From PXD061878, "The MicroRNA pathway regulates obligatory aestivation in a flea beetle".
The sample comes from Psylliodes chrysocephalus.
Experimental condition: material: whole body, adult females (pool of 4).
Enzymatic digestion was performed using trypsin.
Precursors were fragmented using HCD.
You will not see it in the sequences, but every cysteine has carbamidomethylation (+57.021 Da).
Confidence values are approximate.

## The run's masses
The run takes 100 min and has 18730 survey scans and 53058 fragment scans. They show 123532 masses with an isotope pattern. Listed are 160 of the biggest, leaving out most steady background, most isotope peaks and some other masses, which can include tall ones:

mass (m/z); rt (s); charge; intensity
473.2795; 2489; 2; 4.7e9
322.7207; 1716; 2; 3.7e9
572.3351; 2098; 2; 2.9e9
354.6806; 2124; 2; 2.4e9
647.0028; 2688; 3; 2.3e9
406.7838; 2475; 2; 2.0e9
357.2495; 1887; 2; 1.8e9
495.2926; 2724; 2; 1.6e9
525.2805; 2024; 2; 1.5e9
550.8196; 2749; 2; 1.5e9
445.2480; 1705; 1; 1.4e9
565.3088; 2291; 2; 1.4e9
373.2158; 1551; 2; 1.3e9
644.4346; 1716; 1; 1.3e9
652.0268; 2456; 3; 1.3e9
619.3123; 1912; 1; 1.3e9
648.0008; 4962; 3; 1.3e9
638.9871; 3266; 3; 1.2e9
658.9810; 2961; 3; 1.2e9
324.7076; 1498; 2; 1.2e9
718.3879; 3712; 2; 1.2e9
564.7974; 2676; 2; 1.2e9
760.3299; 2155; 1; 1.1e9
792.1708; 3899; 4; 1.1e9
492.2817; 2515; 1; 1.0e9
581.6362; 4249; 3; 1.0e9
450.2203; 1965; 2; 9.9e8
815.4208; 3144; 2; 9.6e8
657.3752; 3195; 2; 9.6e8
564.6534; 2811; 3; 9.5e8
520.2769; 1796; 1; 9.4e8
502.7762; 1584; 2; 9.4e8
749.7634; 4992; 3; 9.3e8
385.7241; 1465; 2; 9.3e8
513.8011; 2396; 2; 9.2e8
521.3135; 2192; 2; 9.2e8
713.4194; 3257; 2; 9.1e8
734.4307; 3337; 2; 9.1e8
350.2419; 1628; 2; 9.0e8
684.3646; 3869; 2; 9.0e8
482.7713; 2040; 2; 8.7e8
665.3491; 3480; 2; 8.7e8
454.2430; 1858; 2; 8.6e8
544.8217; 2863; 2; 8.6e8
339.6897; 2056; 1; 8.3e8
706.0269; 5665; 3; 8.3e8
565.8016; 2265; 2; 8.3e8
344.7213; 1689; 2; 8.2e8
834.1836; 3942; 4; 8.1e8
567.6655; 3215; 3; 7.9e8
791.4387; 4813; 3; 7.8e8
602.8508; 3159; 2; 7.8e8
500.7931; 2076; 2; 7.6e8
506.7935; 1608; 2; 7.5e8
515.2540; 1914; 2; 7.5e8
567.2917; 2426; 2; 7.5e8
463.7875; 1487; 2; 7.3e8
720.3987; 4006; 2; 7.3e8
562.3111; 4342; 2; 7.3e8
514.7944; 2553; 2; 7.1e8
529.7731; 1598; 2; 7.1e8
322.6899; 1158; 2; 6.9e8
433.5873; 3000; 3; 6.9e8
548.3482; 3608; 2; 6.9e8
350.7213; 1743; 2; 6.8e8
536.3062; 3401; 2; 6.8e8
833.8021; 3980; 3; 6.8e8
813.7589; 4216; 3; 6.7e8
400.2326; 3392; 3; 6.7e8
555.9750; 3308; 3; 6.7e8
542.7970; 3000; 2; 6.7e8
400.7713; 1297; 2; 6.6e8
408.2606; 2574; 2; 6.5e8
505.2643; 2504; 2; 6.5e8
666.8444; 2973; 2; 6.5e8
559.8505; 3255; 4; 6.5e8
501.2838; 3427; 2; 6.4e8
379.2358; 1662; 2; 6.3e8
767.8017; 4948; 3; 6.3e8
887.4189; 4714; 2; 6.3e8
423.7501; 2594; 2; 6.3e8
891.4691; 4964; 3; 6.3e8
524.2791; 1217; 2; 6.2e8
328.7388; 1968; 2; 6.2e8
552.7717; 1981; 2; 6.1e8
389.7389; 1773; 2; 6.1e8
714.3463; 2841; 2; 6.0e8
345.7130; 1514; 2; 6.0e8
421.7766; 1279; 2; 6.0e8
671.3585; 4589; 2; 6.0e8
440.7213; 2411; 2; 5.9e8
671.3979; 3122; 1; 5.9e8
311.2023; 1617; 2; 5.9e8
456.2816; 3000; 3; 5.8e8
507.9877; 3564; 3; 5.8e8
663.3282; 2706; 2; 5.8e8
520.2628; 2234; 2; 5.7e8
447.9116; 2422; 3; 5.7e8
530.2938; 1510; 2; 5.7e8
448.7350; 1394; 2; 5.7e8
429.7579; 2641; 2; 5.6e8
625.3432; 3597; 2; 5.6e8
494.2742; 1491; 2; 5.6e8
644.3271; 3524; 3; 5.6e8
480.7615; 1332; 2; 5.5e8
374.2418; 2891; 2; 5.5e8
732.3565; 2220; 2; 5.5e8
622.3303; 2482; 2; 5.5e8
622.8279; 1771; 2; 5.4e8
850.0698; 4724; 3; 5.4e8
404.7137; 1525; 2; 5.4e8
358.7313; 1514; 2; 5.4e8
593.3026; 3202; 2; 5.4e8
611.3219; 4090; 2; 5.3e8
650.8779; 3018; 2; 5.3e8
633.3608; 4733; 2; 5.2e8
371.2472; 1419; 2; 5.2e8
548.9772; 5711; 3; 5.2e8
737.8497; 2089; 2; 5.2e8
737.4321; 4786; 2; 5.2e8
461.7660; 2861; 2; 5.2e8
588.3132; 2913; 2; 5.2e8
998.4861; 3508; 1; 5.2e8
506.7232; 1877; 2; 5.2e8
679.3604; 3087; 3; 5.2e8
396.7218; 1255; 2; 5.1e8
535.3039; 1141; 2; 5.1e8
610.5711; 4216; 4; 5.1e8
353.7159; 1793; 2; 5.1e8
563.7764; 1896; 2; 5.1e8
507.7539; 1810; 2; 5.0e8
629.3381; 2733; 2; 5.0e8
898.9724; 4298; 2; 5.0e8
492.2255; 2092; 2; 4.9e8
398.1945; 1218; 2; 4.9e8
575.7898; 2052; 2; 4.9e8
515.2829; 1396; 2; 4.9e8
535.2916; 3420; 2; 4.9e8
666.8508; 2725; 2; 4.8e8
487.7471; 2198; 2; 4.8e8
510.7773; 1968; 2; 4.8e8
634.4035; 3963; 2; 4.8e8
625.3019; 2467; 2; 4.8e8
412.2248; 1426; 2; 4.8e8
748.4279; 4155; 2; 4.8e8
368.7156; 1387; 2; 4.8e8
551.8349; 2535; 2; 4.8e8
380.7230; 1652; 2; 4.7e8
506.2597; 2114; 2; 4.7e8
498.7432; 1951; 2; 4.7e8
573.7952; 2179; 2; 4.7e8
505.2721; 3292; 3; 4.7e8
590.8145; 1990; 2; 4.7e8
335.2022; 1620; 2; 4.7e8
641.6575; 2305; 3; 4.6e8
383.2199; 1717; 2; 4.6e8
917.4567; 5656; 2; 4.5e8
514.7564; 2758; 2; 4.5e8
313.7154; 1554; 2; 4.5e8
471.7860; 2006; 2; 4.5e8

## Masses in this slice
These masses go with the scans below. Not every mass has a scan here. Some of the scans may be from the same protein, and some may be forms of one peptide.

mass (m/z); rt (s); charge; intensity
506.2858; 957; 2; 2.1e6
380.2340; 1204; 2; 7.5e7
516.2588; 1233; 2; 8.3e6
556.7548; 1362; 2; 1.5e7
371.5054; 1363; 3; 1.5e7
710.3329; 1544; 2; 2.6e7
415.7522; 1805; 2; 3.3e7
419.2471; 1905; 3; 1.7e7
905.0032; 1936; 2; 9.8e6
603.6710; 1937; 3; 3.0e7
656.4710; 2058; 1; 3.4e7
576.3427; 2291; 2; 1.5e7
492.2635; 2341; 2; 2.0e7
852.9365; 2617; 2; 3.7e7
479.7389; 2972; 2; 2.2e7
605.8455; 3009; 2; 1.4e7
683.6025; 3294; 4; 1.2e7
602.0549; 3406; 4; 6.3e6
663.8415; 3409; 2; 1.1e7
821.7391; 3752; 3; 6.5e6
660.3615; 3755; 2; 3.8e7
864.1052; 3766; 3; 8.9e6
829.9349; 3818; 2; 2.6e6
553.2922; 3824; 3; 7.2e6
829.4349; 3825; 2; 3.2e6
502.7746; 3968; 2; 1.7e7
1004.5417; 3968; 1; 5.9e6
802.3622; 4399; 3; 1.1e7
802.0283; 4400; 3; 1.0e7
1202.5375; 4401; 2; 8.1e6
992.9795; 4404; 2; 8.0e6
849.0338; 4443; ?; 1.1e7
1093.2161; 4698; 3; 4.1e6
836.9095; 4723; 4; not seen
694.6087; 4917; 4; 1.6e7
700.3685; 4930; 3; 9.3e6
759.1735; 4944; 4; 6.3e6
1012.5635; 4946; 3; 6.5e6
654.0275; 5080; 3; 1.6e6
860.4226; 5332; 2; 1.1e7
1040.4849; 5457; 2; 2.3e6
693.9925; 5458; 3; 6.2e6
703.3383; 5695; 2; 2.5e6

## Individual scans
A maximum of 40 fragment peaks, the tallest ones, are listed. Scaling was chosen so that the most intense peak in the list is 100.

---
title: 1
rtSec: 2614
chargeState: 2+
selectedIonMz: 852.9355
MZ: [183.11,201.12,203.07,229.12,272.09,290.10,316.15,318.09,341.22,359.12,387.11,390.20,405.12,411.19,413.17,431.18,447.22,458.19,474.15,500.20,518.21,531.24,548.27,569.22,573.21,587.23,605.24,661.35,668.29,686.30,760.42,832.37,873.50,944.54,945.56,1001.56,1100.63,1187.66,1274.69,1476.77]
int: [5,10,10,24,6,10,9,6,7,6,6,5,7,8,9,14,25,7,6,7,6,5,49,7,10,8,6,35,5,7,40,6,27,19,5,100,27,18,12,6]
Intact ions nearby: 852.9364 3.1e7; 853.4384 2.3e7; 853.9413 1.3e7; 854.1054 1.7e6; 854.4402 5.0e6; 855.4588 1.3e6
First choice: LDSDSSVGAIVITGNEK, probability 0.99
From: Probable enoyl-CoA hydratase, mitochondrial (PSYICH_LOCUS2354, A0A9P0G7N4)
Peak labels: {"y3": 390.20, "y4": 447.22, "y5": 548.27, "y6": 661.35, "y7": 760.42, "y8": 873.50, "y9": 944.54, "y10": 1001.56, "y11": 1100.63, "y12": 1187.66, "y13": 1274.69, "b2": 229.12, "b3": 316.15, "b4": 431.18, "b5": 518.21, "b6": 605.24, "b9": 832.37, "y5-17": 531.24, "b4-18": 413.17, "b5-18": 500.20, "b6-18": 587.23, "b7-18": 686.30, "a2": 201.12, "internal DS": 203.07, "internal SDS-18": 272.09, "internal SDS": 290.10, "internal DSD": 318.09, "internal VGAI": 341.22, "internal DSDS": 405.12}

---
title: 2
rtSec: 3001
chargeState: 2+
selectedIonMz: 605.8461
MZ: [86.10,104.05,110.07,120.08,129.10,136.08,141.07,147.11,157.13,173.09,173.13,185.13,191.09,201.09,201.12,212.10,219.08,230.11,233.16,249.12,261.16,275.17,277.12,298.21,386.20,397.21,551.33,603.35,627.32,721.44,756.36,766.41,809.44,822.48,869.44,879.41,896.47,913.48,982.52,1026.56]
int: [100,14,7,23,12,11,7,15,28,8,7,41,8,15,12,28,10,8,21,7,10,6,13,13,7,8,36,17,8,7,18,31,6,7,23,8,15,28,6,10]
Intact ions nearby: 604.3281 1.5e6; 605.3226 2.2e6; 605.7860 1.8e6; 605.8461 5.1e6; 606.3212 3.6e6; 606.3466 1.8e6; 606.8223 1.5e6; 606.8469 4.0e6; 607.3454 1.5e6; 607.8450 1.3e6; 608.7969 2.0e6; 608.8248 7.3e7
First choice: LAIFYSLQQK, probability 0.99
From: NADP-dependent oxidoreductase domain-containing protein (PSYICH_LOCUS2360, A0A9P0CJN7)
Peak labels: {"y1": 147.11, "y2": 275.17, "y5": 603.35, "y6": 766.41, "y7": 913.48, "y8": 1026.56, "b2": 185.13, "b3": 298.21, "y1-18": 129.10, "y3-17": 386.20, "a2": 157.13, "internal SL-28": 173.13, "internal SL": 201.12, "internal IF-28": 233.16, "internal IF": 261.16, "imm(L/I)": 86.10, "imm(F)": 120.08, "imm(Y)": 136.08}
Probably co-isolated: GTALLEVMSYK (2+, m/z 606.32): b3 230.11, y3 397.21, y5 627.32, y6 756.36, y7 869.44, y8 982.52

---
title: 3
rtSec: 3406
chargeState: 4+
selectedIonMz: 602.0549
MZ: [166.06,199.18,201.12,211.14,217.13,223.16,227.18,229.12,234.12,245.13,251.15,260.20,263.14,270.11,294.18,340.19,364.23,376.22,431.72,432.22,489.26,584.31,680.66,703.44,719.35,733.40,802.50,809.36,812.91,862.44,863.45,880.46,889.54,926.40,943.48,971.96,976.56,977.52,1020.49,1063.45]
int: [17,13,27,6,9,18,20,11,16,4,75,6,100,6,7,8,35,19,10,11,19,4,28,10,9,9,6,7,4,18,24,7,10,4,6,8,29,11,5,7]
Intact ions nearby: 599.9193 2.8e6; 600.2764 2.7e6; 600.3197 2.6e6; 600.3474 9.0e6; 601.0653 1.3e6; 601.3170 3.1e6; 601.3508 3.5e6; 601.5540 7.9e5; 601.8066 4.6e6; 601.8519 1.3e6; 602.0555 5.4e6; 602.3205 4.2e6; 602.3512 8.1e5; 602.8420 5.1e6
First choice: IHIPGDFSVHADHPFFYYIK via the M+2 peak, probability 0.90
From: Serpin domain-containing protein (PSYICH_LOCUS9329, A0A9P0CR92)
Peak labels: {"y2": 260.20, "y5": 733.40, "y6": 880.46, "y7": 977.52, "y7(2+)": 489.26, "y11(2+)": 719.35, "y16(2+)": 971.96, "y17(2+)": 1020.49, "y17(3+)": 680.66, "b2": 251.15, "b3": 364.23, "y6-17(2+)": 432.22, "a2": 223.16, "internal IP": 211.14, "internal PF-28": 217.13, "internal PF": 245.13, "internal PGD": 270.11}

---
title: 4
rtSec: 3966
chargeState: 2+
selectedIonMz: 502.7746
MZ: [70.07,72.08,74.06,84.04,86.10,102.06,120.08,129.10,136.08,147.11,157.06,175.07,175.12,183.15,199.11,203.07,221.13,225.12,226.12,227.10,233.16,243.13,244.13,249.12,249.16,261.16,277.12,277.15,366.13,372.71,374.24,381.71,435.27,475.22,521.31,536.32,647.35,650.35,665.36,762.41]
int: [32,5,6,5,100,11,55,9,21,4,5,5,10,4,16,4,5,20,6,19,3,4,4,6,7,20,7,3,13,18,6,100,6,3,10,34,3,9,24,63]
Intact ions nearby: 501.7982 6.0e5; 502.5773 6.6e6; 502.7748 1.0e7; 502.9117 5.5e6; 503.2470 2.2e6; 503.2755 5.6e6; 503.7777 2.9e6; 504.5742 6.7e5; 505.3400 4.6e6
First choice: [Acetyl]-SLPETFIR, probability 0.99
From: NADP-dependent oxidoreductase domain-containing protein (PSYICH_LOCUS2360, A0A9P0CJN7)
Peak labels: {"y1": 175.12, "y3": 435.27, "y4": 536.32, "y5": 665.36, "y6": 762.41, "y6(2+)": 381.71, "b2": 243.13, "y5-18": 647.35, "y6-18(2+)": 372.71, "b2-18": 225.12, "a1": 102.06, "internal PE-28": 199.11, "internal TF-28": 221.13, "internal PE": 227.10, "internal TF": 249.12, "internal PETF": 475.22, "imm(P)": 70.07, "imm(T)": 74.06, "imm(E-18)": 84.04, "imm(L/I)": 86.10, "imm(F)": 120.08}

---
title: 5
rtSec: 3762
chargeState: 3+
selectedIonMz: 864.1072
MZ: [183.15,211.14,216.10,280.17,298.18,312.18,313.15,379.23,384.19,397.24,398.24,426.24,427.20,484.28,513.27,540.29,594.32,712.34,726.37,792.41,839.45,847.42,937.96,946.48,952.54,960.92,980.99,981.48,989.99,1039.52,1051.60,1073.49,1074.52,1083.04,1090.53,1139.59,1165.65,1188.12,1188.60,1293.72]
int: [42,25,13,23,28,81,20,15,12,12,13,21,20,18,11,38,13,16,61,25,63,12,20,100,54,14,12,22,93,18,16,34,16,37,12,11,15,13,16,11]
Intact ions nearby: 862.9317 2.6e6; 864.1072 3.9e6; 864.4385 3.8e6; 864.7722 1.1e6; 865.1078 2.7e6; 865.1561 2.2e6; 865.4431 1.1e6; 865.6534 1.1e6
First choice: SGAPLSVSPTGNNDQNVILWLDHR, probability 0.99
From: MADF domain-containing protein (PSYICH_LOCUS3086, A0A9P0CKF1)
Peak labels: {"y2": 312.18, "y3": 427.20, "y4": 540.29, "y5": 726.37, "y6": 839.45, "y7": 952.54, "y8": 1051.60, "y9": 1165.65, "y10": 1293.72, "y14(2+)": 847.42, "y16(2+)": 946.48, "y17(2+)": 989.99, "y18(2+)": 1039.52, "y19(2+)": 1083.04, "y20(2+)": 1139.59, "y21(2+)": 1188.12, "y21(3+)": 792.41, "b3": 216.10, "b4": 313.15, "b5": 426.24, "b6": 513.27, "y16-17(2+)": 937.96, "y17-18(2+)": 980.99, "y17-17(2+)": 981.48, "y19-17(2+)": 1074.52, "b7-18": 594.32, "a5": 398.24, "internal PL-28": 183.15, "internal PL": 211.14, "internal PLS-18": 280.17, "internal PLS": 298.18, "internal PLSV": 397.24, "internal PLSVS": 484.28}

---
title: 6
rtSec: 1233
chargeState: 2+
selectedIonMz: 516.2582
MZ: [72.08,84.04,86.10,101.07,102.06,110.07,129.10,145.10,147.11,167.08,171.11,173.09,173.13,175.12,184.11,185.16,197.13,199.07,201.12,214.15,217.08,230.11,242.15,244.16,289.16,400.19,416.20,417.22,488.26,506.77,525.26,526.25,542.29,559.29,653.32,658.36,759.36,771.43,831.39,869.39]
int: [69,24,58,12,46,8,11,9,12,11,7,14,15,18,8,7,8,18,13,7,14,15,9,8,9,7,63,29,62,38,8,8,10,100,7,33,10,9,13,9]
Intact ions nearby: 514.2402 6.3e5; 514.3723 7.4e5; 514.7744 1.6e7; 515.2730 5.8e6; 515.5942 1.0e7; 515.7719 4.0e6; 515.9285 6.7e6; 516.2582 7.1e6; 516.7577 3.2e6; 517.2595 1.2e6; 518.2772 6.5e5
First choice: ISPEMETPK, probability 0.90
From: MADF domain-containing protein (PSYICH_LOCUS3086, A0A9P0CKF1)
Peak labels: {"y1": 147.11, "y2": 244.16, "y7": 831.39, "y7(2+)": 416.20, "b2": 201.12, "y1-18": 129.10, "a2": 173.13, "imm(E-18)": 84.04, "imm(L/I)": 86.10, "imm(E)": 102.06}
Probably co-isolated: QLTQAESEVAAQNR (3+, m/z 515.59): y1 175.12, b2 242.15, y2 289.16, y3 417.22, y4 488.26, b5 542.29, y5 559.29, y6 658.36

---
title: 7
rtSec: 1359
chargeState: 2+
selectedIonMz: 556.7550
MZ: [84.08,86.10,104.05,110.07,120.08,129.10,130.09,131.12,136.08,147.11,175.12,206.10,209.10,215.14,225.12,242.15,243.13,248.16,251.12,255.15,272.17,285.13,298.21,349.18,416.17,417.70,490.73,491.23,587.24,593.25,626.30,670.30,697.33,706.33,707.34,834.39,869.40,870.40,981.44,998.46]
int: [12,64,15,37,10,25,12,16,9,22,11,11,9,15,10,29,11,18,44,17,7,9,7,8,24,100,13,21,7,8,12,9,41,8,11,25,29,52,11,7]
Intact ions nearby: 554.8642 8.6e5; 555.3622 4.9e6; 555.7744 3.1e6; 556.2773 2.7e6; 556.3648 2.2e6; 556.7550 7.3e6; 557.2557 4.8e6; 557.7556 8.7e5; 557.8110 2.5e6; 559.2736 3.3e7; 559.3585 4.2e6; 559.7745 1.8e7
First choice: MFHACFATK, probability 0.99
From: Probable enoyl-CoA hydratase, mitochondrial (PSYICH_LOCUS2354, A0A9P0G7N4)
Peak labels: {"y1": 147.11, "y2": 248.16, "y5": 626.30, "y6": 697.33, "y7": 834.39, "y7(2+)": 417.70, "y8(2+)": 491.23, "b3": 416.17, "y1-18": 129.10, "y1-17": 130.09, "y4-17(2+)": 225.12, "a2": 251.12, "internal HA": 209.10, "internal FH": 285.13, "imm(K-17)": 84.08, "imm(M)": 104.05, "imm(H)": 110.07, "imm(F)": 120.08}

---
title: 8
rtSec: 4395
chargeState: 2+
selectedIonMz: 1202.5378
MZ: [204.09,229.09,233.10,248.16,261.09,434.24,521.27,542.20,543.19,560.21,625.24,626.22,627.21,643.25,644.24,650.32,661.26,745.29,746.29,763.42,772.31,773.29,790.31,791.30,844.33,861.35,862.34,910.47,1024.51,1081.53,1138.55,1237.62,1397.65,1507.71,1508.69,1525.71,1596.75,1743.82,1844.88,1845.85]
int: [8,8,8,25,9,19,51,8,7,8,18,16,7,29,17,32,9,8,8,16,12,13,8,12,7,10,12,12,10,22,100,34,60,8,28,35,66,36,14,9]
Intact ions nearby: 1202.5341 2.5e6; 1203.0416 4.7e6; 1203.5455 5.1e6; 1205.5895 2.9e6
First choice: EMANNTFAQCVGGNFLESWTK, probability 0.99
From: Probable enoyl-CoA hydratase, mitochondrial (PSYICH_LOCUS2354, A0A9P0G7N4)
Peak labels: {"y2": 248.16, "y3": 434.24, "y4": 521.27, "y5": 650.32, "y7": 910.47, "y8": 1024.51, "y9": 1081.53, "y10": 1138.55, "y11": 1237.62, "y12": 1397.65, "y13": 1525.71, "y14": 1596.75, "y15": 1743.82, "b2": 261.09, "b5": 560.21, "b6": 661.26, "y13-18": 1507.71, "y13-17": 1508.69, "b5-18": 542.20, "b5-17": 543.19, "b6-18": 643.25, "b6-17": 644.24, "b7-18": 790.31, "b7-17": 791.30, "b8-18": 861.35, "b8-17": 862.34, "a2": 233.10, "internal NN": 229.09}

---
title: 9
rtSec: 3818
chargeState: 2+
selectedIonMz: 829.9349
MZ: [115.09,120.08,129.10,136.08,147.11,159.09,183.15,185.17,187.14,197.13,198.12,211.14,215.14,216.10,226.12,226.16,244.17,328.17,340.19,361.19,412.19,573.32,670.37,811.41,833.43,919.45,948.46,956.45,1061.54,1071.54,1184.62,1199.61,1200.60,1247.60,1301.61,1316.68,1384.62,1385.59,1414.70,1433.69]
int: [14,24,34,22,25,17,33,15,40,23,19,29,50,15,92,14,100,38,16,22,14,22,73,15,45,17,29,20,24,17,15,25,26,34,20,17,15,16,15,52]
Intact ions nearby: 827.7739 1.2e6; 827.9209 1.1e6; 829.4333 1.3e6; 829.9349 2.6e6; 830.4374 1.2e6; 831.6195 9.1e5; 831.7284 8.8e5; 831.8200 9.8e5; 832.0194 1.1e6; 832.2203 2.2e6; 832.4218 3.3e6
First choice: LTMIDDTLNHFIPK via the M+1 peak, probability 0.90
From: NADP-dependent oxidoreductase domain-containing protein (PSYICH_LOCUS2360, A0A9P0CJN7)
Peak labels: {"y1": 147.11, "y2": 244.17, "y10": 1199.61, "b2": 215.14, "b11": 1301.61, "b12": 1414.70, "y1-18": 129.10, "y2-18": 226.16, "b2-18": 197.13, "b3-18": 328.17, "a2": 187.14, "imm(F)": 120.08}

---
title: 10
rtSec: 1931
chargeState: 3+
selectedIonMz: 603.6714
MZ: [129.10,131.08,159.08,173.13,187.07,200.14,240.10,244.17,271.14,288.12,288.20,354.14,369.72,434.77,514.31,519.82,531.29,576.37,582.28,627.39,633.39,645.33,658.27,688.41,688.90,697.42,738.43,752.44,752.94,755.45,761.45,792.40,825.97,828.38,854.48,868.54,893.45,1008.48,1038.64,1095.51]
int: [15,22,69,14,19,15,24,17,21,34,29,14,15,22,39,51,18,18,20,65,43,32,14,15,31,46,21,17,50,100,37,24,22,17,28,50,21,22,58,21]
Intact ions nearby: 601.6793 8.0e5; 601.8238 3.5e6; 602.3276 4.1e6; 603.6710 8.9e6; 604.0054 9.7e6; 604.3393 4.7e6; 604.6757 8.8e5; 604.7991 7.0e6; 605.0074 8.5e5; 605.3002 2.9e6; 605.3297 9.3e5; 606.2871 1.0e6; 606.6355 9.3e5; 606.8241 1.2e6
First choice: TGEQQNIGLIQLNRPK, probability 0.99
From: Probable enoyl-CoA hydratase, mitochondrial (PSYICH_LOCUS2354, A0A9P0G7N4)
Peak labels: {"y2": 244.17, "y4": 514.31, "y5": 627.39, "y6": 755.45, "y7": 868.54, "y7(2+)": 434.77, "y9": 1038.64, "y9(2+)": 519.82, "y10(2+)": 576.37, "y11(2+)": 633.39, "y12(2+)": 697.42, "y13(2+)": 761.45, "y14(2+)": 825.97, "y15(2+)": 854.48, "b2": 159.08, "b3": 288.12, "b6": 658.27, "b8": 828.38, "y1-18": 129.10, "y6-17": 738.43, "y6-17(2+)": 369.72, "y12-17(2+)": 688.90, "y13-17(2+)": 752.94, "a2": 131.08, "internal GE": 187.07}

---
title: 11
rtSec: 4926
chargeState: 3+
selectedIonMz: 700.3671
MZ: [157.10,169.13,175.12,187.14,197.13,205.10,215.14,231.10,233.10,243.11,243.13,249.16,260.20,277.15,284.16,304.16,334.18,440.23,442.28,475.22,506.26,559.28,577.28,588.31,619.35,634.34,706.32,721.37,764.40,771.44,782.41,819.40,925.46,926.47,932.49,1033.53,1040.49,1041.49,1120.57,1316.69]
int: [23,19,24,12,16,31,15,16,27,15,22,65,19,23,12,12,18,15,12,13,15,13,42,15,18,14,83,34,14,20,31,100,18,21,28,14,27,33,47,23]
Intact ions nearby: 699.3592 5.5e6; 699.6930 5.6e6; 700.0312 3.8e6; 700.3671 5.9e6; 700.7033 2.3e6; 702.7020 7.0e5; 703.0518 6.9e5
First choice: YIGLTAYPVSTLLECIER via the M+1 peak, probability 0.99
From: NADP-dependent oxidoreductase domain-containing protein (PSYICH_LOCUS2360, A0A9P0CJN7)
Peak labels: {"y1": 175.12, "y2": 304.16, "y4": 577.28, "y5": 706.32, "y6": 819.40, "y7": 932.49, "y8": 1033.53, "y9": 1120.57, "y11": 1316.69, "b2": 277.15, "b3": 334.18, "b6": 619.35, "b7": 782.41, "b7-18": 764.40, "a2": 249.16, "internal PV-28": 169.13, "internal LT-28": 187.14, "internal PV": 197.13, "internal LT": 215.14, "internal LE": 243.13, "internal PVS": 284.16}

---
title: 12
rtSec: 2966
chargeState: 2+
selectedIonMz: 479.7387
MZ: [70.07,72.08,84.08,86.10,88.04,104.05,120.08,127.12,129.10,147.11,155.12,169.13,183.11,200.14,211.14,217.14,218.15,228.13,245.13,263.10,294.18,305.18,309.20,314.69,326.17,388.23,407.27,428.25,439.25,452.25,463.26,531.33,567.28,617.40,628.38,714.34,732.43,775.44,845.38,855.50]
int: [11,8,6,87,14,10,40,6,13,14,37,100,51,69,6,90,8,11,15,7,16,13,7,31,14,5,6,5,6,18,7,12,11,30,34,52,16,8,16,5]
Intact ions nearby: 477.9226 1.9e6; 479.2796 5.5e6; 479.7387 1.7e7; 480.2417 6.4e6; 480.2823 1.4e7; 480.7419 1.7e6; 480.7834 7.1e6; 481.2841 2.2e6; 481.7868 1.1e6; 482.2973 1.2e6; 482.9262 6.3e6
First choice: LMFDFSAK, probability 0.99
From: NADP-dependent oxidoreductase domain-containing protein (PSYICH_LOCUS2360, A0A9P0CJN7)
Peak labels: {"y1": 147.11, "y2": 218.15, "y3": 305.18, "y4": 452.25, "y5": 567.28, "y6": 714.34, "y7": 845.38, "b2": 245.13, "y1-18": 129.10, "y2-18": 200.14, "a2": 217.14, "internal FD": 263.10, "imm(K-17)": 84.08, "imm(L/I)": 86.10, "imm(D)": 88.04, "imm(M)": 104.05, "imm(F)": 120.08}

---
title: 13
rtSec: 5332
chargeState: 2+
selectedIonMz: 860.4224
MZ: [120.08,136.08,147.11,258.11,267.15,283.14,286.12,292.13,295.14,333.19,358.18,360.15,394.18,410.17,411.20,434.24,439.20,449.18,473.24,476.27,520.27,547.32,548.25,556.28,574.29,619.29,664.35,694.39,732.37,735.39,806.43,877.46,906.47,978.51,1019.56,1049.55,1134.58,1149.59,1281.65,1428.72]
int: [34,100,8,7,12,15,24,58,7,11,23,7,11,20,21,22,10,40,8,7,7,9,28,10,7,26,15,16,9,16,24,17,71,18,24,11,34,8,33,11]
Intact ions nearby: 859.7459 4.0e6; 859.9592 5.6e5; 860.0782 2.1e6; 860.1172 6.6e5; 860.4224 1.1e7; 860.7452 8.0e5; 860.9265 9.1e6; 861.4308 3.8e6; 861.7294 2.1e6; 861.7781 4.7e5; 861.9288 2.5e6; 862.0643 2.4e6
First choice: AGYFFDLPDFLTWK, probability 0.99
From: MADF domain-containing protein (PSYICH_LOCUS3086, A0A9P0CKF1)
Peak labels: {"y1": 147.11, "y2": 333.19, "y3": 434.24, "y4": 547.32, "y5": 694.39, "y7": 906.47, "y8": 1019.56, "y9": 1134.58, "y10": 1281.65, "y11": 1428.72, "b3": 292.13, "b4": 439.20, "a4": 411.20, "internal FF-28": 267.15, "internal FF": 295.14, "internal FFD": 410.17, "internal FDLP": 473.24, "internal PDFLT": 574.29, "imm(F)": 120.08, "imm(Y)": 136.08}

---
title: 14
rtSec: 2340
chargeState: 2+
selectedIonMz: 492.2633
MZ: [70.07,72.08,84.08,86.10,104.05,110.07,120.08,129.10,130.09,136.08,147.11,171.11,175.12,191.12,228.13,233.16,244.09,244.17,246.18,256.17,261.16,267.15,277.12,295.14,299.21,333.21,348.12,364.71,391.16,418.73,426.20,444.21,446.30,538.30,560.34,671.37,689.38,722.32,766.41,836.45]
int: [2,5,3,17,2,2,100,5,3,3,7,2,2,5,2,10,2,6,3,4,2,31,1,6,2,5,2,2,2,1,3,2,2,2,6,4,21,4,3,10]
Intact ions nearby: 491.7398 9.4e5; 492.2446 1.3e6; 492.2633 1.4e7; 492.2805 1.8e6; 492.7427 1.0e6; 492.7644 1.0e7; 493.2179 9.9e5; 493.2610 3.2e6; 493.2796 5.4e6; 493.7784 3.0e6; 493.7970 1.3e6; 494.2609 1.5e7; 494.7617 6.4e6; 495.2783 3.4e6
First choice: FFENLSVK, probability 0.99
From: NADP-dependent oxidoreductase domain-containing protein (PSYICH_LOCUS2360, A0A9P0CJN7)
Peak labels: {"y1": 147.11, "y2": 246.18, "y3": 333.21, "y4": 446.30, "y5": 560.34, "y6": 689.38, "y7": 836.45, "y7(2+)": 418.73, "b2": 295.14, "y1-18": 129.10, "y1-17": 130.09, "y6-18": 671.37, "a2": 267.15, "internal NL": 228.13, "internal EN": 244.09, "internal FE": 277.12, "internal FEN": 391.16, "internal ENLS": 444.21, "imm(V)": 72.08, "imm(K-17)": 84.08, "imm(L/I)": 86.10, "imm(F)": 120.08}

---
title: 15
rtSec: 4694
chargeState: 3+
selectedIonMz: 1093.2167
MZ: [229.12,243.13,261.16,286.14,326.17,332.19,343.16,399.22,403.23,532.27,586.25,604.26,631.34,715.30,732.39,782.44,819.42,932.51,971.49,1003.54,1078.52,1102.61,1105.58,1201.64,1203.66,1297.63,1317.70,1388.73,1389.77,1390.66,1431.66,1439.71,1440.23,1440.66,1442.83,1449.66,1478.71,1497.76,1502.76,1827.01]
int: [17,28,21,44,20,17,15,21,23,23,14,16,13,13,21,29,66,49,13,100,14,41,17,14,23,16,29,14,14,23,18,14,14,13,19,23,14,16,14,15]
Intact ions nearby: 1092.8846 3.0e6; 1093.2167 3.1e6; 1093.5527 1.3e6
First choice: DIGIVNASANGMGLLSNFGPQDWHPAPQEIK via the M+1 peak, probability 0.55; none of these, probability 0.45
From: NADP-dependent oxidoreductase domain-containing protein (PSYICH_LOCUS2360, A0A9P0CJN7), if the peptide is right
Peak labels: {"y7": 782.44, "y9": 1105.58, "y13": 1502.76, "y24(2+)": 1297.63, "y27(2+)": 1439.71, "b2": 229.12, "b3": 286.14, "b4": 399.22}

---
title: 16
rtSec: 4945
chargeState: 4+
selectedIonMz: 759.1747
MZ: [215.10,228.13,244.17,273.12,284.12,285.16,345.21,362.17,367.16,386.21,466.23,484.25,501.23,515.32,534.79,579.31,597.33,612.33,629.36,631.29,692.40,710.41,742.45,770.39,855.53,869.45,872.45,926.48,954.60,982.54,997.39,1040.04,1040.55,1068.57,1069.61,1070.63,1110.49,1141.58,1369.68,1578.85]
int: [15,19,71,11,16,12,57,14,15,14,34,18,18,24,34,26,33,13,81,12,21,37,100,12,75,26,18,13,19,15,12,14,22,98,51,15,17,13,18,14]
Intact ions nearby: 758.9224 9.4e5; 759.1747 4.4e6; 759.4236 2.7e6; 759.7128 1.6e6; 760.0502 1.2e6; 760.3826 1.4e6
First choice: GPETVLIGMNKPELVSANLDVLINGLTPK via the M+1 peak, probability 0.85; none of these, probability 0.15
From: NADP-dependent oxidoreductase domain-containing protein (PSYICH_LOCUS2360, A0A9P0CJN7)
Peak labels: {"y2": 244.17, "y3": 345.21, "y5": 515.32, "y6": 629.36, "y7": 742.45, "y8": 855.53, "y9": 954.60, "b3": 284.12, "b6": 597.33, "b7": 710.41, "b15": 1578.85, "b19(2+)": 982.54, "b20(2+)": 1040.04, "y6-17": 612.33, "b4-18": 367.16, "b5-18": 466.23, "b6-18": 579.31, "b7-18": 692.40, "internal DV": 215.10, "internal NL": 228.13, "internal SAN": 273.12, "internal ING": 285.16, "internal SANL": 386.21, "b20(2+) isotope": 1040.55}

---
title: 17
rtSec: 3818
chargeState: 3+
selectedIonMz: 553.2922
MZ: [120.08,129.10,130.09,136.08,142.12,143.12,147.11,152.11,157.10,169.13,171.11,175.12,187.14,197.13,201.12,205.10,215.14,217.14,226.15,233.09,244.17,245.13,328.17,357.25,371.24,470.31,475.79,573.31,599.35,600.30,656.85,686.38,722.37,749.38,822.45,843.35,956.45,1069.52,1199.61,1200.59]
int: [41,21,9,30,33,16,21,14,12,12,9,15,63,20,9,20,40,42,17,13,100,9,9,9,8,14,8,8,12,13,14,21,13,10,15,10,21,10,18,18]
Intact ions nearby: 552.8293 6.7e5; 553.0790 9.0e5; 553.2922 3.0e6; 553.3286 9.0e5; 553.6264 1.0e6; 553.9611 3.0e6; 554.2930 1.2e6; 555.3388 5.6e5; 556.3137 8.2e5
First choice: LTMIDDTLNHFIPK, probability 0.90
From: NADP-dependent oxidoreductase domain-containing protein (PSYICH_LOCUS2360, A0A9P0CJN7)
Peak labels: {"y1": 147.11, "y2": 244.17, "y3": 357.25, "y10": 1199.61, "y10(2+)": 600.30, "y11(2+)": 656.85, "y12(2+)": 722.37, "b2": 215.14, "y1-18": 129.10, "y1-17": 130.09, "y2-18": 226.15, "b2-18": 197.13, "b3-18": 328.17, "a2": 187.14, "internal TM-28": 205.10, "internal MI-28": 217.14, "internal TM": 233.09, "internal MI": 245.13, "imm(F)": 120.08}

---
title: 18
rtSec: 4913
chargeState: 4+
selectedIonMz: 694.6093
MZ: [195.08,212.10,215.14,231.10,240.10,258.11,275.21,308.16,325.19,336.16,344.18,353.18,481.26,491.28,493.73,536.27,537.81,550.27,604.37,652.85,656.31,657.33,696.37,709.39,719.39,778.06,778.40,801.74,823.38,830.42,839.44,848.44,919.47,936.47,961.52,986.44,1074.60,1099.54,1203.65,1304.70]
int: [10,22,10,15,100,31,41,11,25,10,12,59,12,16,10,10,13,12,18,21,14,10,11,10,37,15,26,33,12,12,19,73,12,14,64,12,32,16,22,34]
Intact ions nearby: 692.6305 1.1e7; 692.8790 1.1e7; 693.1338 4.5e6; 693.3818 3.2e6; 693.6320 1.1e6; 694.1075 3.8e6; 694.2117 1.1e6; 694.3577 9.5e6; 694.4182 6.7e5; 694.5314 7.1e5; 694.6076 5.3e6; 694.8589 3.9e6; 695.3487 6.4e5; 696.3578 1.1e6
First choice: EQLANMHIQQYLTELLEDLTDKK via the M+2 peak, probability 0.95
From: MADF domain-containing protein (PSYICH_LOCUS3086, A0A9P0CKF1)
Peak labels: {"y2": 275.21, "y4": 491.28, "y5": 604.37, "y6": 719.39, "y7": 848.44, "y8": 961.52, "y8(2+)": 481.26, "y9": 1074.60, "y9(2+)": 537.81, "y10": 1203.65, "y11": 1304.70, "y11(2+)": 652.85, "y12(2+)": 709.39, "y17(3+)": 696.37, "y19(3+)": 778.06, "y20(3+)": 801.74, "y21(3+)": 839.44, "b2": 258.11, "y7-18": 830.42, "b2-18": 240.10, "b3-18": 353.18, "internal LT": 215.14, "internal TE": 231.10, "internal LTE": 344.18, "y19(3+) isotope": 778.40}

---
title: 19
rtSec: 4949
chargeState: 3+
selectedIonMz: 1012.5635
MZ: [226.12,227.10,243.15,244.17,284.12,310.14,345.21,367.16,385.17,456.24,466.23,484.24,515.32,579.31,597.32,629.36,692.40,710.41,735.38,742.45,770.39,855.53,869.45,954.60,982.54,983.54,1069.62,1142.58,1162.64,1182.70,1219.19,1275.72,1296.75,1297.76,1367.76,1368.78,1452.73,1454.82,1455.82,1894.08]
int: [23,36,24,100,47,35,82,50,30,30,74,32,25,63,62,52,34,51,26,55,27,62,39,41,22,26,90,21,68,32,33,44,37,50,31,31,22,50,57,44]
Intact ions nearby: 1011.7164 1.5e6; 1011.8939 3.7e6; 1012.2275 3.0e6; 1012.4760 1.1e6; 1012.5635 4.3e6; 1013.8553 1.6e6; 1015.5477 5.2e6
First choice: GPETVLIGMN[Deamidated]KPELVSANLDVLINGLTPK via the M+2 peak, probability 0.55; GPETVLIGMNKPELVSAN[Deamidated]LDVLINGLTPK via the M+2 peak, probability 0.30; none of these, probability 0.15
From: NADP-dependent oxidoreductase domain-containing protein (PSYICH_LOCUS2360, A0A9P0CJN7)
Peak labels (first sequence): {"y2": 244.17, "y3": 345.21, "y5": 515.32, "y6": 629.36, "y7": 742.45, "y8": 855.53, "y9": 954.60, "y10": 1069.62, "y11": 1182.70, "y12": 1296.75, "y14": 1454.82, "y22(2+)": 1162.64, "y23(2+)": 1219.19, "y24(2+)": 1275.72, "b3": 284.12, "b4": 385.17, "b5": 484.24, "b6": 597.32, "b7": 710.41, "b17(2+)": 869.45, "b4-18": 367.16, "b5-18": 466.23, "b6-18": 579.31, "b7-18": 692.40, "a5": 456.24, "internal PE": 227.10, "y12 isotope": 1297.76, "y14 isotope": 1455.82}

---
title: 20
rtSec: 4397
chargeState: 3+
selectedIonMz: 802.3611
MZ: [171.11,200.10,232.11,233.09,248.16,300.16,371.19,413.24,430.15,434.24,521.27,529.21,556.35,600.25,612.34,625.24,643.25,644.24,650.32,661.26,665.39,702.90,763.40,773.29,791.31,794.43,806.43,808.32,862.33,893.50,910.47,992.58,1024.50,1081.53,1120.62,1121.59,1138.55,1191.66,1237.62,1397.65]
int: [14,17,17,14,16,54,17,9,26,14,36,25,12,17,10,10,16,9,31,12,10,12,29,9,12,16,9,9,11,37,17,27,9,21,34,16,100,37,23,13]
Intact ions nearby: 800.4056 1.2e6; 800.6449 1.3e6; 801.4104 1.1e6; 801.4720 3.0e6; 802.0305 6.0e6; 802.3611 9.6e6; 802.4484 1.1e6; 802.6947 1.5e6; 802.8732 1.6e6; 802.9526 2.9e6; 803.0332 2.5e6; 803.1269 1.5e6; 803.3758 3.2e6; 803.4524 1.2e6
First choice: EMANNTFAQCVGGNFLESWTK via the M+1 peak, probability 0.98
From: Probable enoyl-CoA hydratase, mitochondrial (PSYICH_LOCUS2354, A0A9P0G7N4)
Peak labels: {"y2": 248.16, "y3": 434.24, "y4": 521.27, "y5": 650.32, "y6": 763.40, "y7": 910.47, "y8": 1024.50, "y9": 1081.53, "y10": 1138.55, "y11": 1237.62, "y12": 1397.65, "b6": 661.26, "b7": 808.32, "b6-18": 643.25, "b6-17": 644.24, "b7-17": 791.31, "a2": 233.09, "internal AQ": 200.10}

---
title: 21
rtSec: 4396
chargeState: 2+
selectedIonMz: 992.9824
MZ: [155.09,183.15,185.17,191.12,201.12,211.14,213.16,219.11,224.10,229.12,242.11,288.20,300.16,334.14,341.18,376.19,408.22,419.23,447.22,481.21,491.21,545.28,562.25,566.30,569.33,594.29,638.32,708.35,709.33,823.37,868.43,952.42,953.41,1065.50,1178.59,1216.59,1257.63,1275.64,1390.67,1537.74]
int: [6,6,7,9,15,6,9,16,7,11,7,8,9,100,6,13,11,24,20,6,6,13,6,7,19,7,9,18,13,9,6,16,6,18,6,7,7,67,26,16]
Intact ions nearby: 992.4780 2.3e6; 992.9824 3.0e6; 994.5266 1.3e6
First choice: SYFEQIGLDDLAANNWK via the M+1 peak, probability 0.55; DRSSEQAKEFVNWFNK, probability 0.15; none of these, probability 0.30
More than one peptide fits the precursor and some of the fragments.
From: MADF domain-containing protein (PSYICH_LOCUS3086, A0A9P0CKF1), if the peptide is right
Peak labels (first sequence): {"y11": 1216.59, "b14": 1537.74}

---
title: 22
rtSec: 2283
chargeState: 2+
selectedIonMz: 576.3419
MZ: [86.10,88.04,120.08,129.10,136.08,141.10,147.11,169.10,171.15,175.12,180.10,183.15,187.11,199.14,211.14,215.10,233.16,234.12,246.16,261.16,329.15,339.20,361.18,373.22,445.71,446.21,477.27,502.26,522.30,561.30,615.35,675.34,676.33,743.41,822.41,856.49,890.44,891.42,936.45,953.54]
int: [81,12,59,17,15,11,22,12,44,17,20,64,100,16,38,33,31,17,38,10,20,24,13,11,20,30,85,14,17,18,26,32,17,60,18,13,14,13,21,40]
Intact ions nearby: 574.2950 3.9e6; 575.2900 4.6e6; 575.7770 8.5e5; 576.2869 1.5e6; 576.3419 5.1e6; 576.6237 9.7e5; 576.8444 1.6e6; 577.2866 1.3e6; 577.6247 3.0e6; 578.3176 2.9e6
First choice: VVPIQIETPR, probability 0.99
From: Uncharacterized protein (PSYICH_LOCUS10658, A0A9P0GFW2)
Peak labels: {"y1": 175.12, "y3": 373.22, "y4": 502.26, "y5": 615.35, "y6": 743.41, "y7": 856.49, "y8": 953.54, "y8(2+)": 477.27, "b2": 199.14, "a2": 171.15, "internal PIQ": 339.20, "imm(L/I)": 86.10}
Probably co-isolated: DVNFNSLDAR (2+, m/z 575.78): b2 215.10, y2 246.16, b3 329.15, y3 361.18, y5 561.30, y6 675.34, y7 822.41, y8 936.45

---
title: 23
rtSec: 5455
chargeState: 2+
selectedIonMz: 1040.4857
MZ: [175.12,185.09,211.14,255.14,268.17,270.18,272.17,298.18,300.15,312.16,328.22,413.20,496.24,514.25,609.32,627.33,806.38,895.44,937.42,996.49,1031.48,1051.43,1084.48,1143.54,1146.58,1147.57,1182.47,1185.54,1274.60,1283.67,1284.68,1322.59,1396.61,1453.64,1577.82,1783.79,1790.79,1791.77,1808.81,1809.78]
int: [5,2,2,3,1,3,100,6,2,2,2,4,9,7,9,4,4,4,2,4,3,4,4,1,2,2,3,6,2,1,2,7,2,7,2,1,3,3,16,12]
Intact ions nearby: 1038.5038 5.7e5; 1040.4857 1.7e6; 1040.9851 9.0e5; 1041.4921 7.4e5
First choice: [Acetyl]-AAIDTIMHTFMGNFTDPR, probability 0.99
From: Elongation of very long chain fatty acids protein (PSYICH_LOCUS14020, A0A9P0GKK9)
Peak labels: {"y1": 175.12, "y2": 272.17, "y7": 806.38, "y8": 937.42, "y9": 1084.48, "y10": 1185.54, "y11": 1322.59, "y12": 1453.64, "b2": 185.09, "b3": 298.18, "b4": 413.20, "b5": 514.25, "b6": 627.33, "b8": 895.44, "b9": 996.49, "b10": 1143.54, "b16": 1808.81, "y2-17": 255.14, "b5-18": 496.24, "b6-18": 609.32, "b16-18": 1790.79, "b16-17": 1791.77, "a3": 270.18, "prec-18(2+)": 1031.48, "internal AID": 300.15}

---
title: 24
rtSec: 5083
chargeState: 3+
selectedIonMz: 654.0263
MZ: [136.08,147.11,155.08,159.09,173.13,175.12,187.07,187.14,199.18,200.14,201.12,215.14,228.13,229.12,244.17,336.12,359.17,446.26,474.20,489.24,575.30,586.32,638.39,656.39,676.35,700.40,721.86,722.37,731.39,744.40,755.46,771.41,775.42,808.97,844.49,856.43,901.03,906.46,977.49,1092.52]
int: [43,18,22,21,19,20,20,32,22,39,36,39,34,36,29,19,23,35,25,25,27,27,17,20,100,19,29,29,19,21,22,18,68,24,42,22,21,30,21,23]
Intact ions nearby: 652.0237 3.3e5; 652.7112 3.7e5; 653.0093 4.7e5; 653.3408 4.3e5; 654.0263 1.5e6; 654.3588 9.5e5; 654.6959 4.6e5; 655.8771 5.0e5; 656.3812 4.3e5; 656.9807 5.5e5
First choice: TLIQSLVLDAMVTEGLEK, probability 0.99
From: VWFA domain-containing protein (PSYICH_LOCUS4652, A0A9P0GA13)
Peak labels: {"y1": 147.11, "y4": 446.26, "y5": 575.30, "y6": 676.35, "y7": 775.42, "y8": 906.46, "y9": 977.49, "y10": 1092.52, "b2": 215.14, "b6": 656.39, "b7": 755.46, "b6-18": 638.39, "a2": 187.14}

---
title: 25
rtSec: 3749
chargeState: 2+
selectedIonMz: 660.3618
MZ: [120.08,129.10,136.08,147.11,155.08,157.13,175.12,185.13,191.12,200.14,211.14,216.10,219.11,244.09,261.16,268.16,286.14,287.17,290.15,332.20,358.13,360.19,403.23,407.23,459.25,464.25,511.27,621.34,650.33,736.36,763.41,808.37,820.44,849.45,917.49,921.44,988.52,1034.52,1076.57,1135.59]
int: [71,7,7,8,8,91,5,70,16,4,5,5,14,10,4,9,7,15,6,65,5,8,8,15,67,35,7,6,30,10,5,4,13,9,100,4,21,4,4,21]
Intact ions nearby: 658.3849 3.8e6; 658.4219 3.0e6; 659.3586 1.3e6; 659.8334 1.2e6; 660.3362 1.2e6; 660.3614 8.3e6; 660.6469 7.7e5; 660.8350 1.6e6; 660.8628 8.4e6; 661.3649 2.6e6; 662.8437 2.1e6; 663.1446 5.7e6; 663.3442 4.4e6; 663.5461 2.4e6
First choice: AIFAPGIWGPYK, probability 0.99
From: MADF domain-containing protein (PSYICH_LOCUS3086, A0A9P0CKF1)
Peak labels: {"y1": 147.11, "y3": 407.23, "y4": 464.25, "y5": 650.33, "y6": 763.41, "y7": 820.44, "y8": 917.49, "y8(2+)": 459.25, "y9": 988.52, "y10": 1135.59, "b2": 185.13, "b3": 332.20, "b4": 403.23, "y1-18": 129.10, "a2": 157.13, "internal PG": 155.08, "internal FA-28": 191.12, "internal FA": 219.11, "internal IF": 261.16, "internal PGI": 268.16, "internal PGIWG": 511.27, "imm(F)": 120.08, "imm(Y)": 136.08}

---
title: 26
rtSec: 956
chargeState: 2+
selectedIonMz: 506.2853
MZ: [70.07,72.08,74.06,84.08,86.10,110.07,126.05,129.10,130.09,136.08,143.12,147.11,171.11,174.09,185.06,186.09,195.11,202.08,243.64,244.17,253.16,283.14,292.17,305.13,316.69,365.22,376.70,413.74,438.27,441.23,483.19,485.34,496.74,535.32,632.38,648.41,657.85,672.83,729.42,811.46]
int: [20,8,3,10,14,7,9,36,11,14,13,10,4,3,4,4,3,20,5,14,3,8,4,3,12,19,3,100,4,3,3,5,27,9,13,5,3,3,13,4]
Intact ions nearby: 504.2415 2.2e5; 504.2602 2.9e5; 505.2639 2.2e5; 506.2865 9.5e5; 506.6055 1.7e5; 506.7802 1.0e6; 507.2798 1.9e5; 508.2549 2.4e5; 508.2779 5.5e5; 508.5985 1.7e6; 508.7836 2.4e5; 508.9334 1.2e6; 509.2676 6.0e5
First choice: GGAPPPPPPPK, probability 0.99
From: Uncharacterized protein (PSYICH_LOCUS10658, A0A9P0GFW2)
Peak labels: {"y1": 147.11, "y2": 244.17, "y4": 438.27, "y5": 535.32, "y6": 632.38, "y6(2+)": 316.69, "y7": 729.42, "y7(2+)": 365.22, "y8(2+)": 413.74, "b3": 186.09, "b4": 283.14, "y1-18": 129.10, "y1-17": 130.09, "internal PP": 195.11, "internal PPP": 292.17, "imm(P)": 70.07, "imm(K-17)": 84.08}

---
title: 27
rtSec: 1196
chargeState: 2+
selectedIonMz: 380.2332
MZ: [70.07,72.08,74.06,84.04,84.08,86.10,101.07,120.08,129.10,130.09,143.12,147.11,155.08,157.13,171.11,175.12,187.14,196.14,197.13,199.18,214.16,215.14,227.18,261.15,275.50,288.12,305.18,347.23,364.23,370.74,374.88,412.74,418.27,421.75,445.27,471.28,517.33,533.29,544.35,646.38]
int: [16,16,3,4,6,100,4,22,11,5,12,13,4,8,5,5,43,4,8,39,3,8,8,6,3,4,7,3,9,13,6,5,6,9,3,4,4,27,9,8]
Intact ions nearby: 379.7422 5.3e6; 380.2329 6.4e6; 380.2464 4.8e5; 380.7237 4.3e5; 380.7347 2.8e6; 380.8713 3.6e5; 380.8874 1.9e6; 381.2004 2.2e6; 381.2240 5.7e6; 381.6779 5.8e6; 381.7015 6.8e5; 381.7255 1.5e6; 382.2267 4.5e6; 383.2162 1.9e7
First choice: LLDITGK, probability 0.65; LLGETVK, probability 0.20
More than one peptide fits the precursor and some of the fragments.
From: Rheb (PSYICH_LOCUS4302, A0A9P0CSN5), if the peptide is right
Peak labels (first sequence): {"y1": 147.11, "y3": 305.18, "y4": 418.27, "y5": 533.29, "y6": 646.38, "b2": 227.18, "y1-18": 129.10, "y1-17": 130.09, "a2": 199.18, "internal IT-28": 187.14, "internal IT-18": 197.13, "internal IT": 215.14, "imm(T)": 74.06, "imm(K-17)": 84.08, "imm(L/I)": 86.10}

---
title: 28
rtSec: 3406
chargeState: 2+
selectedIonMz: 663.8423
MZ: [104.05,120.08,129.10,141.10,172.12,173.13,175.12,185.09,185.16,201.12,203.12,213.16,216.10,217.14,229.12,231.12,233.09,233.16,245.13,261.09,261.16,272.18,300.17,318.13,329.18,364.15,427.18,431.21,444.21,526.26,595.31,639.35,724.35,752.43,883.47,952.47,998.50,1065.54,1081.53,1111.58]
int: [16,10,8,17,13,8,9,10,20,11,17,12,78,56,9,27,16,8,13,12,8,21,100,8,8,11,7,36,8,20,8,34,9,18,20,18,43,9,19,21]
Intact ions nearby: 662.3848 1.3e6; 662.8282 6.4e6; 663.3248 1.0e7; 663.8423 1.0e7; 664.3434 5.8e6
First choice: TNIDMILSYTR, probability 0.99
From: NADP-dependent oxidoreductase domain-containing protein (PSYICH_LOCUS2360, A0A9P0CJN7)
Peak labels: {"y1": 175.12, "y4": 526.26, "y5": 639.35, "y6": 752.43, "y7": 883.47, "y8": 998.50, "y9": 1111.58, "b2": 216.10, "b3": 329.18, "b4": 444.21, "b4-17": 427.18, "imm(M)": 104.05}

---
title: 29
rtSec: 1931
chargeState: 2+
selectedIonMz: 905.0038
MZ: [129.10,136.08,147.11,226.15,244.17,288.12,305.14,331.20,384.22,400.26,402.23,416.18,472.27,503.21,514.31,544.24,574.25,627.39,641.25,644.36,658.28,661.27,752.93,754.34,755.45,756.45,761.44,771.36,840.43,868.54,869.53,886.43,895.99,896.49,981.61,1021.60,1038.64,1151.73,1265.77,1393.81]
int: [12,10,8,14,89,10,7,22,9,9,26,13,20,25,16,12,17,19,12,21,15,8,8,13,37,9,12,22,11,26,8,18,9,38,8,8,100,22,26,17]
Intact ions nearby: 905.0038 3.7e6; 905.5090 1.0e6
The same neutral mass as scan 10, at another charge and at about the same time. Shared peaks include that scan's b6, y2, y4, y5, y6, y7, y9 and y13(2+).
First choice: TGEQQNIGLIQLNRPK, probability 0.99
From: Probable enoyl-CoA hydratase, mitochondrial (PSYICH_LOCUS2354, A0A9P0G7N4)
Peak labels: {"y1": 147.11, "y2": 244.17, "y3": 400.26, "y4": 514.31, "y5": 627.39, "y6": 755.45, "y7": 868.54, "y8": 981.61, "y9": 1038.64, "y10": 1151.73, "y11": 1265.77, "y12": 1393.81, "y13(2+)": 761.44, "b3": 288.12, "b4": 416.18, "b5": 544.24, "b6": 658.28, "b7": 771.36, "y1-18": 129.10, "y2-18": 226.15, "y9-17": 1021.60, "y13-17(2+)": 752.93, "b6-17": 641.25, "b7-17": 754.34, "prec-18(2+)": 895.99, "prec-17(2+)": 896.49}

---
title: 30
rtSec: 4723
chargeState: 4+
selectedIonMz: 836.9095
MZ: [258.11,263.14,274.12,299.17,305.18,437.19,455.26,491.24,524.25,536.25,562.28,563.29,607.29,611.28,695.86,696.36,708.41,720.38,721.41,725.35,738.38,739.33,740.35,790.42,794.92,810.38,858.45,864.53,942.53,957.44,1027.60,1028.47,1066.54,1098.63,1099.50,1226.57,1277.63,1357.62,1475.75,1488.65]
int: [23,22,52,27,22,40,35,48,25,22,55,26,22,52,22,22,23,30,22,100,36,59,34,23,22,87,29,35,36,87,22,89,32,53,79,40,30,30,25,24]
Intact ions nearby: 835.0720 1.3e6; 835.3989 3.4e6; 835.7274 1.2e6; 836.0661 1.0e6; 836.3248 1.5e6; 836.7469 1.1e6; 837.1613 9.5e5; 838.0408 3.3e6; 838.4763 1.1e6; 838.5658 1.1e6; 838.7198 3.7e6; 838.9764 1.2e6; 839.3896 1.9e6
First choice: KPLIAAVNGYALGGGCELAMMCDIIYAGESAK via the M+1 peak, probability 0.90
From: Probable enoyl-CoA hydratase, mitochondrial (PSYICH_LOCUS2354, A0A9P0G7N4)
Peak labels: {"y3": 305.18, "y5": 491.24, "y6": 562.28, "y7": 725.35, "y10": 1066.54, "y11": 1226.57, "y12": 1357.62, "y13": 1488.65, "b9": 864.53, "b10": 1027.60, "b11": 1098.63, "internal AGE": 258.11, "internal ALGG": 299.17}

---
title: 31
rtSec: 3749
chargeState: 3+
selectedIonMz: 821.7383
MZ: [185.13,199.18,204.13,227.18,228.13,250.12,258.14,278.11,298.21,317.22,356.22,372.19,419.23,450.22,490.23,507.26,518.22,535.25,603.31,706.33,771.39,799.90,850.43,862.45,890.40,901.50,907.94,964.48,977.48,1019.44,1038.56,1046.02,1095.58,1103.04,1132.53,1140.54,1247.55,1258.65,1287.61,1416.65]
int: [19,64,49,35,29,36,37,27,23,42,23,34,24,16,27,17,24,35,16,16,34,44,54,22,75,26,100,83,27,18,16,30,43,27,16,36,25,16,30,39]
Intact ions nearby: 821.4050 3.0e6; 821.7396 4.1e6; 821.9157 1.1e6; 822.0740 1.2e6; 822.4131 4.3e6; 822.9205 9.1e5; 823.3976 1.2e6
First choice: SGINYIDTGPWYGHGVAEEVLGK via the M+1 peak, probability 0.99
From: NADP-dependent oxidoreductase domain-containing protein (PSYICH_LOCUS2360, A0A9P0CJN7)
Peak labels: {"y2": 204.13, "y3": 317.22, "y9": 901.50, "y10": 1038.56, "y11": 1095.58, "y12": 1258.65, "y14(2+)": 771.39, "y15(2+)": 799.90, "y16(2+)": 850.43, "y17(2+)": 907.94, "y18(2+)": 964.48, "y19(2+)": 1046.02, "y20(2+)": 1103.04, "b3": 258.14, "b4": 372.19, "b5": 535.25, "b5-17": 518.22, "a5": 507.26, "internal IN": 228.13, "internal NY-28": 250.12, "internal NY": 278.11}

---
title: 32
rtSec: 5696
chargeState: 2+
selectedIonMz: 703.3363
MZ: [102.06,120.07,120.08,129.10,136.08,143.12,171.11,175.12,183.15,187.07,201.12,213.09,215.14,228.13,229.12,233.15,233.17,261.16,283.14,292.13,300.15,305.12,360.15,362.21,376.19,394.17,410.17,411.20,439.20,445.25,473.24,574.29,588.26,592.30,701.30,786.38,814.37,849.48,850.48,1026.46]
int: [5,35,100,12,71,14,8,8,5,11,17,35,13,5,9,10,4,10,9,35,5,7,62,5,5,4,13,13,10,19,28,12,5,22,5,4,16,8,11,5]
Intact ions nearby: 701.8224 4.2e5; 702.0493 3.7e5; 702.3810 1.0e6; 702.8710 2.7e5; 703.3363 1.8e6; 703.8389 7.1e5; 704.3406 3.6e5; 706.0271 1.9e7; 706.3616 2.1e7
Relative to scan 13, this peptide measures about 314.17 Da lighter. Recurring here: that scan's b3 and b4. Shifted by that mass: scan 13's y3 to 120.07 (y1 here), y4 to 233.15 (y2 here), y7 to 592.30 (y5 here).
First choice: AGYFFDLPDFLT, probability 0.99
From: MADF domain-containing protein (PSYICH_LOCUS3086, A0A9P0CKF1)
Peak labels: {"y1": 120.07, "y2": 233.15, "y5": 592.30, "b3": 292.13, "b4": 439.20, "b6": 701.30, "b7": 814.37, "b9": 1026.46, "y1-18": 102.06, "y2-18": 215.14, "y3-18": 362.21, "y5-18": 574.29, "a4": 411.20, "internal DL-28": 201.12, "internal PD": 213.09, "internal DL": 229.12, "internal FL": 261.16, "internal PDF": 360.15, "internal FDL": 376.19, "internal FFD": 410.17, "internal FDLP": 473.24, "imm(F)": 120.08, "imm(Y)": 136.08}

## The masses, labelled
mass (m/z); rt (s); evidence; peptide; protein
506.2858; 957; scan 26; GGAPPPPPPPK; Uncharacterized protein (A0A9P0GFW2)
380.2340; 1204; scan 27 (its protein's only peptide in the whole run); LLDITGK (uncertain); Rheb (A0A9P0CSN5), if the peptide is right (rests on one peptide)
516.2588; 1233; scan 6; ISPEMETPK; MADF domain-containing protein (A0A9P0CKF1)
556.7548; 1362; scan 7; MFHACFATK; Probable enoyl-CoA hydratase, mitochondrial (A0A9P0G7N4)
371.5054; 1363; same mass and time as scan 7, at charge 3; MFHACFATK; Probable enoyl-CoA hydratase, mitochondrial (A0A9P0G7N4)
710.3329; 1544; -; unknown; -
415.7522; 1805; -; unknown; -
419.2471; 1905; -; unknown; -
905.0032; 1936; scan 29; TGEQQNIGLIQLNRPK; Probable enoyl-CoA hydratase, mitochondrial (A0A9P0G7N4)
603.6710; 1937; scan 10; TGEQQNIGLIQLNRPK; Probable enoyl-CoA hydratase, mitochondrial (A0A9P0G7N4)
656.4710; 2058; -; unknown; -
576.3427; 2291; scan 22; VVPIQIETPR; Uncharacterized protein (A0A9P0GFW2)
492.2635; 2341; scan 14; FFENLSVK; NADP-dependent oxidoreductase domain-containing protein (A0A9P0CJN7)
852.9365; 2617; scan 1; LDSDSSVGAIVITGNEK; Probable enoyl-CoA hydratase, mitochondrial (A0A9P0G7N4)
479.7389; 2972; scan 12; LMFDFSAK; NADP-dependent oxidoreductase domain-containing protein (A0A9P0CJN7)
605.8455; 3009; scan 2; LAIFYSLQQK; NADP-dependent oxidoreductase domain-containing protein (A0A9P0CJN7)
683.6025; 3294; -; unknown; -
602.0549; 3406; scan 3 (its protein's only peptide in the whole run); IHIPGDFSVHADHPFFYYIK via the M+2 peak; Serpin domain-containing protein (A0A9P0CR92) (rests on one peptide)
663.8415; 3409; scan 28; TNIDMILSYTR; NADP-dependent oxidoreductase domain-containing protein (A0A9P0CJN7)
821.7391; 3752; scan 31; SGINYIDTGPWYGHGVAEEVLGK via the M+1 peak; NADP-dependent oxidoreductase domain-containing protein (A0A9P0CJN7)
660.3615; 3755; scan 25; AIFAPGIWGPYK; MADF domain-containing protein (A0A9P0CKF1)
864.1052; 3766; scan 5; SGAPLSVSPTGNNDQNVILWLDHR; MADF domain-containing protein (A0A9P0CKF1)
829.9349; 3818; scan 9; LTMIDDTLNHFIPK via the M+1 peak; NADP-dependent oxidoreductase domain-containing protein (A0A9P0CJN7)
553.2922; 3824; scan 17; LTMIDDTLNHFIPK; NADP-dependent oxidoreductase domain-containing protein (A0A9P0CJN7)
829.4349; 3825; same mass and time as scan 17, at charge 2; LTMIDDTLNHFIPK; NADP-dependent oxidoreductase domain-containing protein (A0A9P0CJN7)
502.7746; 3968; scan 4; [Acetyl]-SLPETFIR; NADP-dependent oxidoreductase domain-containing protein (A0A9P0CJN7)
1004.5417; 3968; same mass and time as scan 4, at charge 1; [Acetyl]-SLPETFIR; NADP-dependent oxidoreductase domain-containing protein (A0A9P0CJN7)
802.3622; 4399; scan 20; EMANNTFAQCVGGNFLESWTK via the M+1 peak; Probable enoyl-CoA hydratase, mitochondrial (A0A9P0G7N4)
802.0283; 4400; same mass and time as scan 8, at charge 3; EMANNTFAQCVGGNFLESWTK; Probable enoyl-CoA hydratase, mitochondrial (A0A9P0G7N4)
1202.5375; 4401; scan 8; EMANNTFAQCVGGNFLESWTK; Probable enoyl-CoA hydratase, mitochondrial (A0A9P0G7N4)
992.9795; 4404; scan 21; SYFEQIGLDDLAANNWK via the M+1 peak (uncertain); MADF domain-containing protein (A0A9P0CKF1), if the peptide is right
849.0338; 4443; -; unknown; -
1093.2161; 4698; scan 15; DIGIVNASANGMGLLSNFGPQDWHPAPQEIK via the M+1 peak (uncertain); NADP-dependent oxidoreductase domain-containing protein (A0A9P0CJN7), if the peptide is right
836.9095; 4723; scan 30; KPLIAAVNGYALGGGCELAMMCDIIYAGESAK via the M+1 peak; Probable enoyl-CoA hydratase, mitochondrial (A0A9P0G7N4)
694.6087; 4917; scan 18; EQLANMHIQQYLTELLEDLTDKK via the M+2 peak; MADF domain-containing protein (A0A9P0CKF1)
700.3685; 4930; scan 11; YIGLTAYPVSTLLECIER via the M+1 peak; NADP-dependent oxidoreductase domain-containing protein (A0A9P0CJN7)
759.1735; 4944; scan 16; GPETVLIGMNKPELVSANLDVLINGLTPK via the M+1 peak; NADP-dependent oxidoreductase domain-containing protein (A0A9P0CJN7)
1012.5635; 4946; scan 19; GPETVLIGMN[Deamidated]KPELVSANLDVLINGLTPK via the M+2 peak (uncertain); NADP-dependent oxidoreductase domain-containing protein (A0A9P0CJN7)
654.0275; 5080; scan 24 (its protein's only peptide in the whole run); TLIQSLVLDAMVTEGLEK; VWFA domain-containing protein (A0A9P0GA13) (rests on one peptide)
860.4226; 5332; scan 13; AGYFFDLPDFLTWK; MADF domain-containing protein (A0A9P0CKF1)
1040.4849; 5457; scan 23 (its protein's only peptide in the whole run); [Acetyl]-AAIDTIMHTFMGNFTDPR; Elongation of very long chain fatty acids protein (A0A9P0GKK9) (rests on one peptide)
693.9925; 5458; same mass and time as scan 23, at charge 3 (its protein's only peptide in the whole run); [Acetyl]-AAIDTIMHTFMGNFTDPR; Elongation of very long chain fatty acids protein (A0A9P0GKK9) (rests on one peptide)
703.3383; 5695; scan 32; AGYFFDLPDFLT; MADF domain-containing protein (A0A9P0CKF1)

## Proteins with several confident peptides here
- Scans 1, 7, 8, 10, 20, 29 and 30: 5 peptides of Probable enoyl-CoA hydratase, mitochondrial (PSYICH_LOCUS2354, A0A9P0G7N4). These scans cover residues 48-63, 83-99, 109-129, 135-166 and 269-277 of its 297 residues.
- Scans 2, 4, 9, 11, 12, 14, 16, 17, 19, 28 and 31: 9 peptides of NADP-dependent oxidoreductase domain-containing protein (PSYICH_LOCUS2360, A0A9P0CJN7). These scans cover residues 2-9, 64-86, 111-118, 172-189, 192-216, 271-309 and 320-327 of its 355 residues. Scan 15 may belong here too.
- Scans 5, 6, 13, 18, 25 and 32: 6 peptides of MADF domain-containing protein (PSYICH_LOCUS3086, A0A9P0CKF1). These scans cover residues 88-111, 134-142, 158-171, 515-526 and 562-584 of its 622 residues. Scan 21 may belong here too.
- Scans 22 and 26: 2 peptides of Uncharacterized protein (PSYICH_LOCUS10658, A0A9P0GFW2). These scans cover residues 95-105 and 472-481 of its 1631 residues.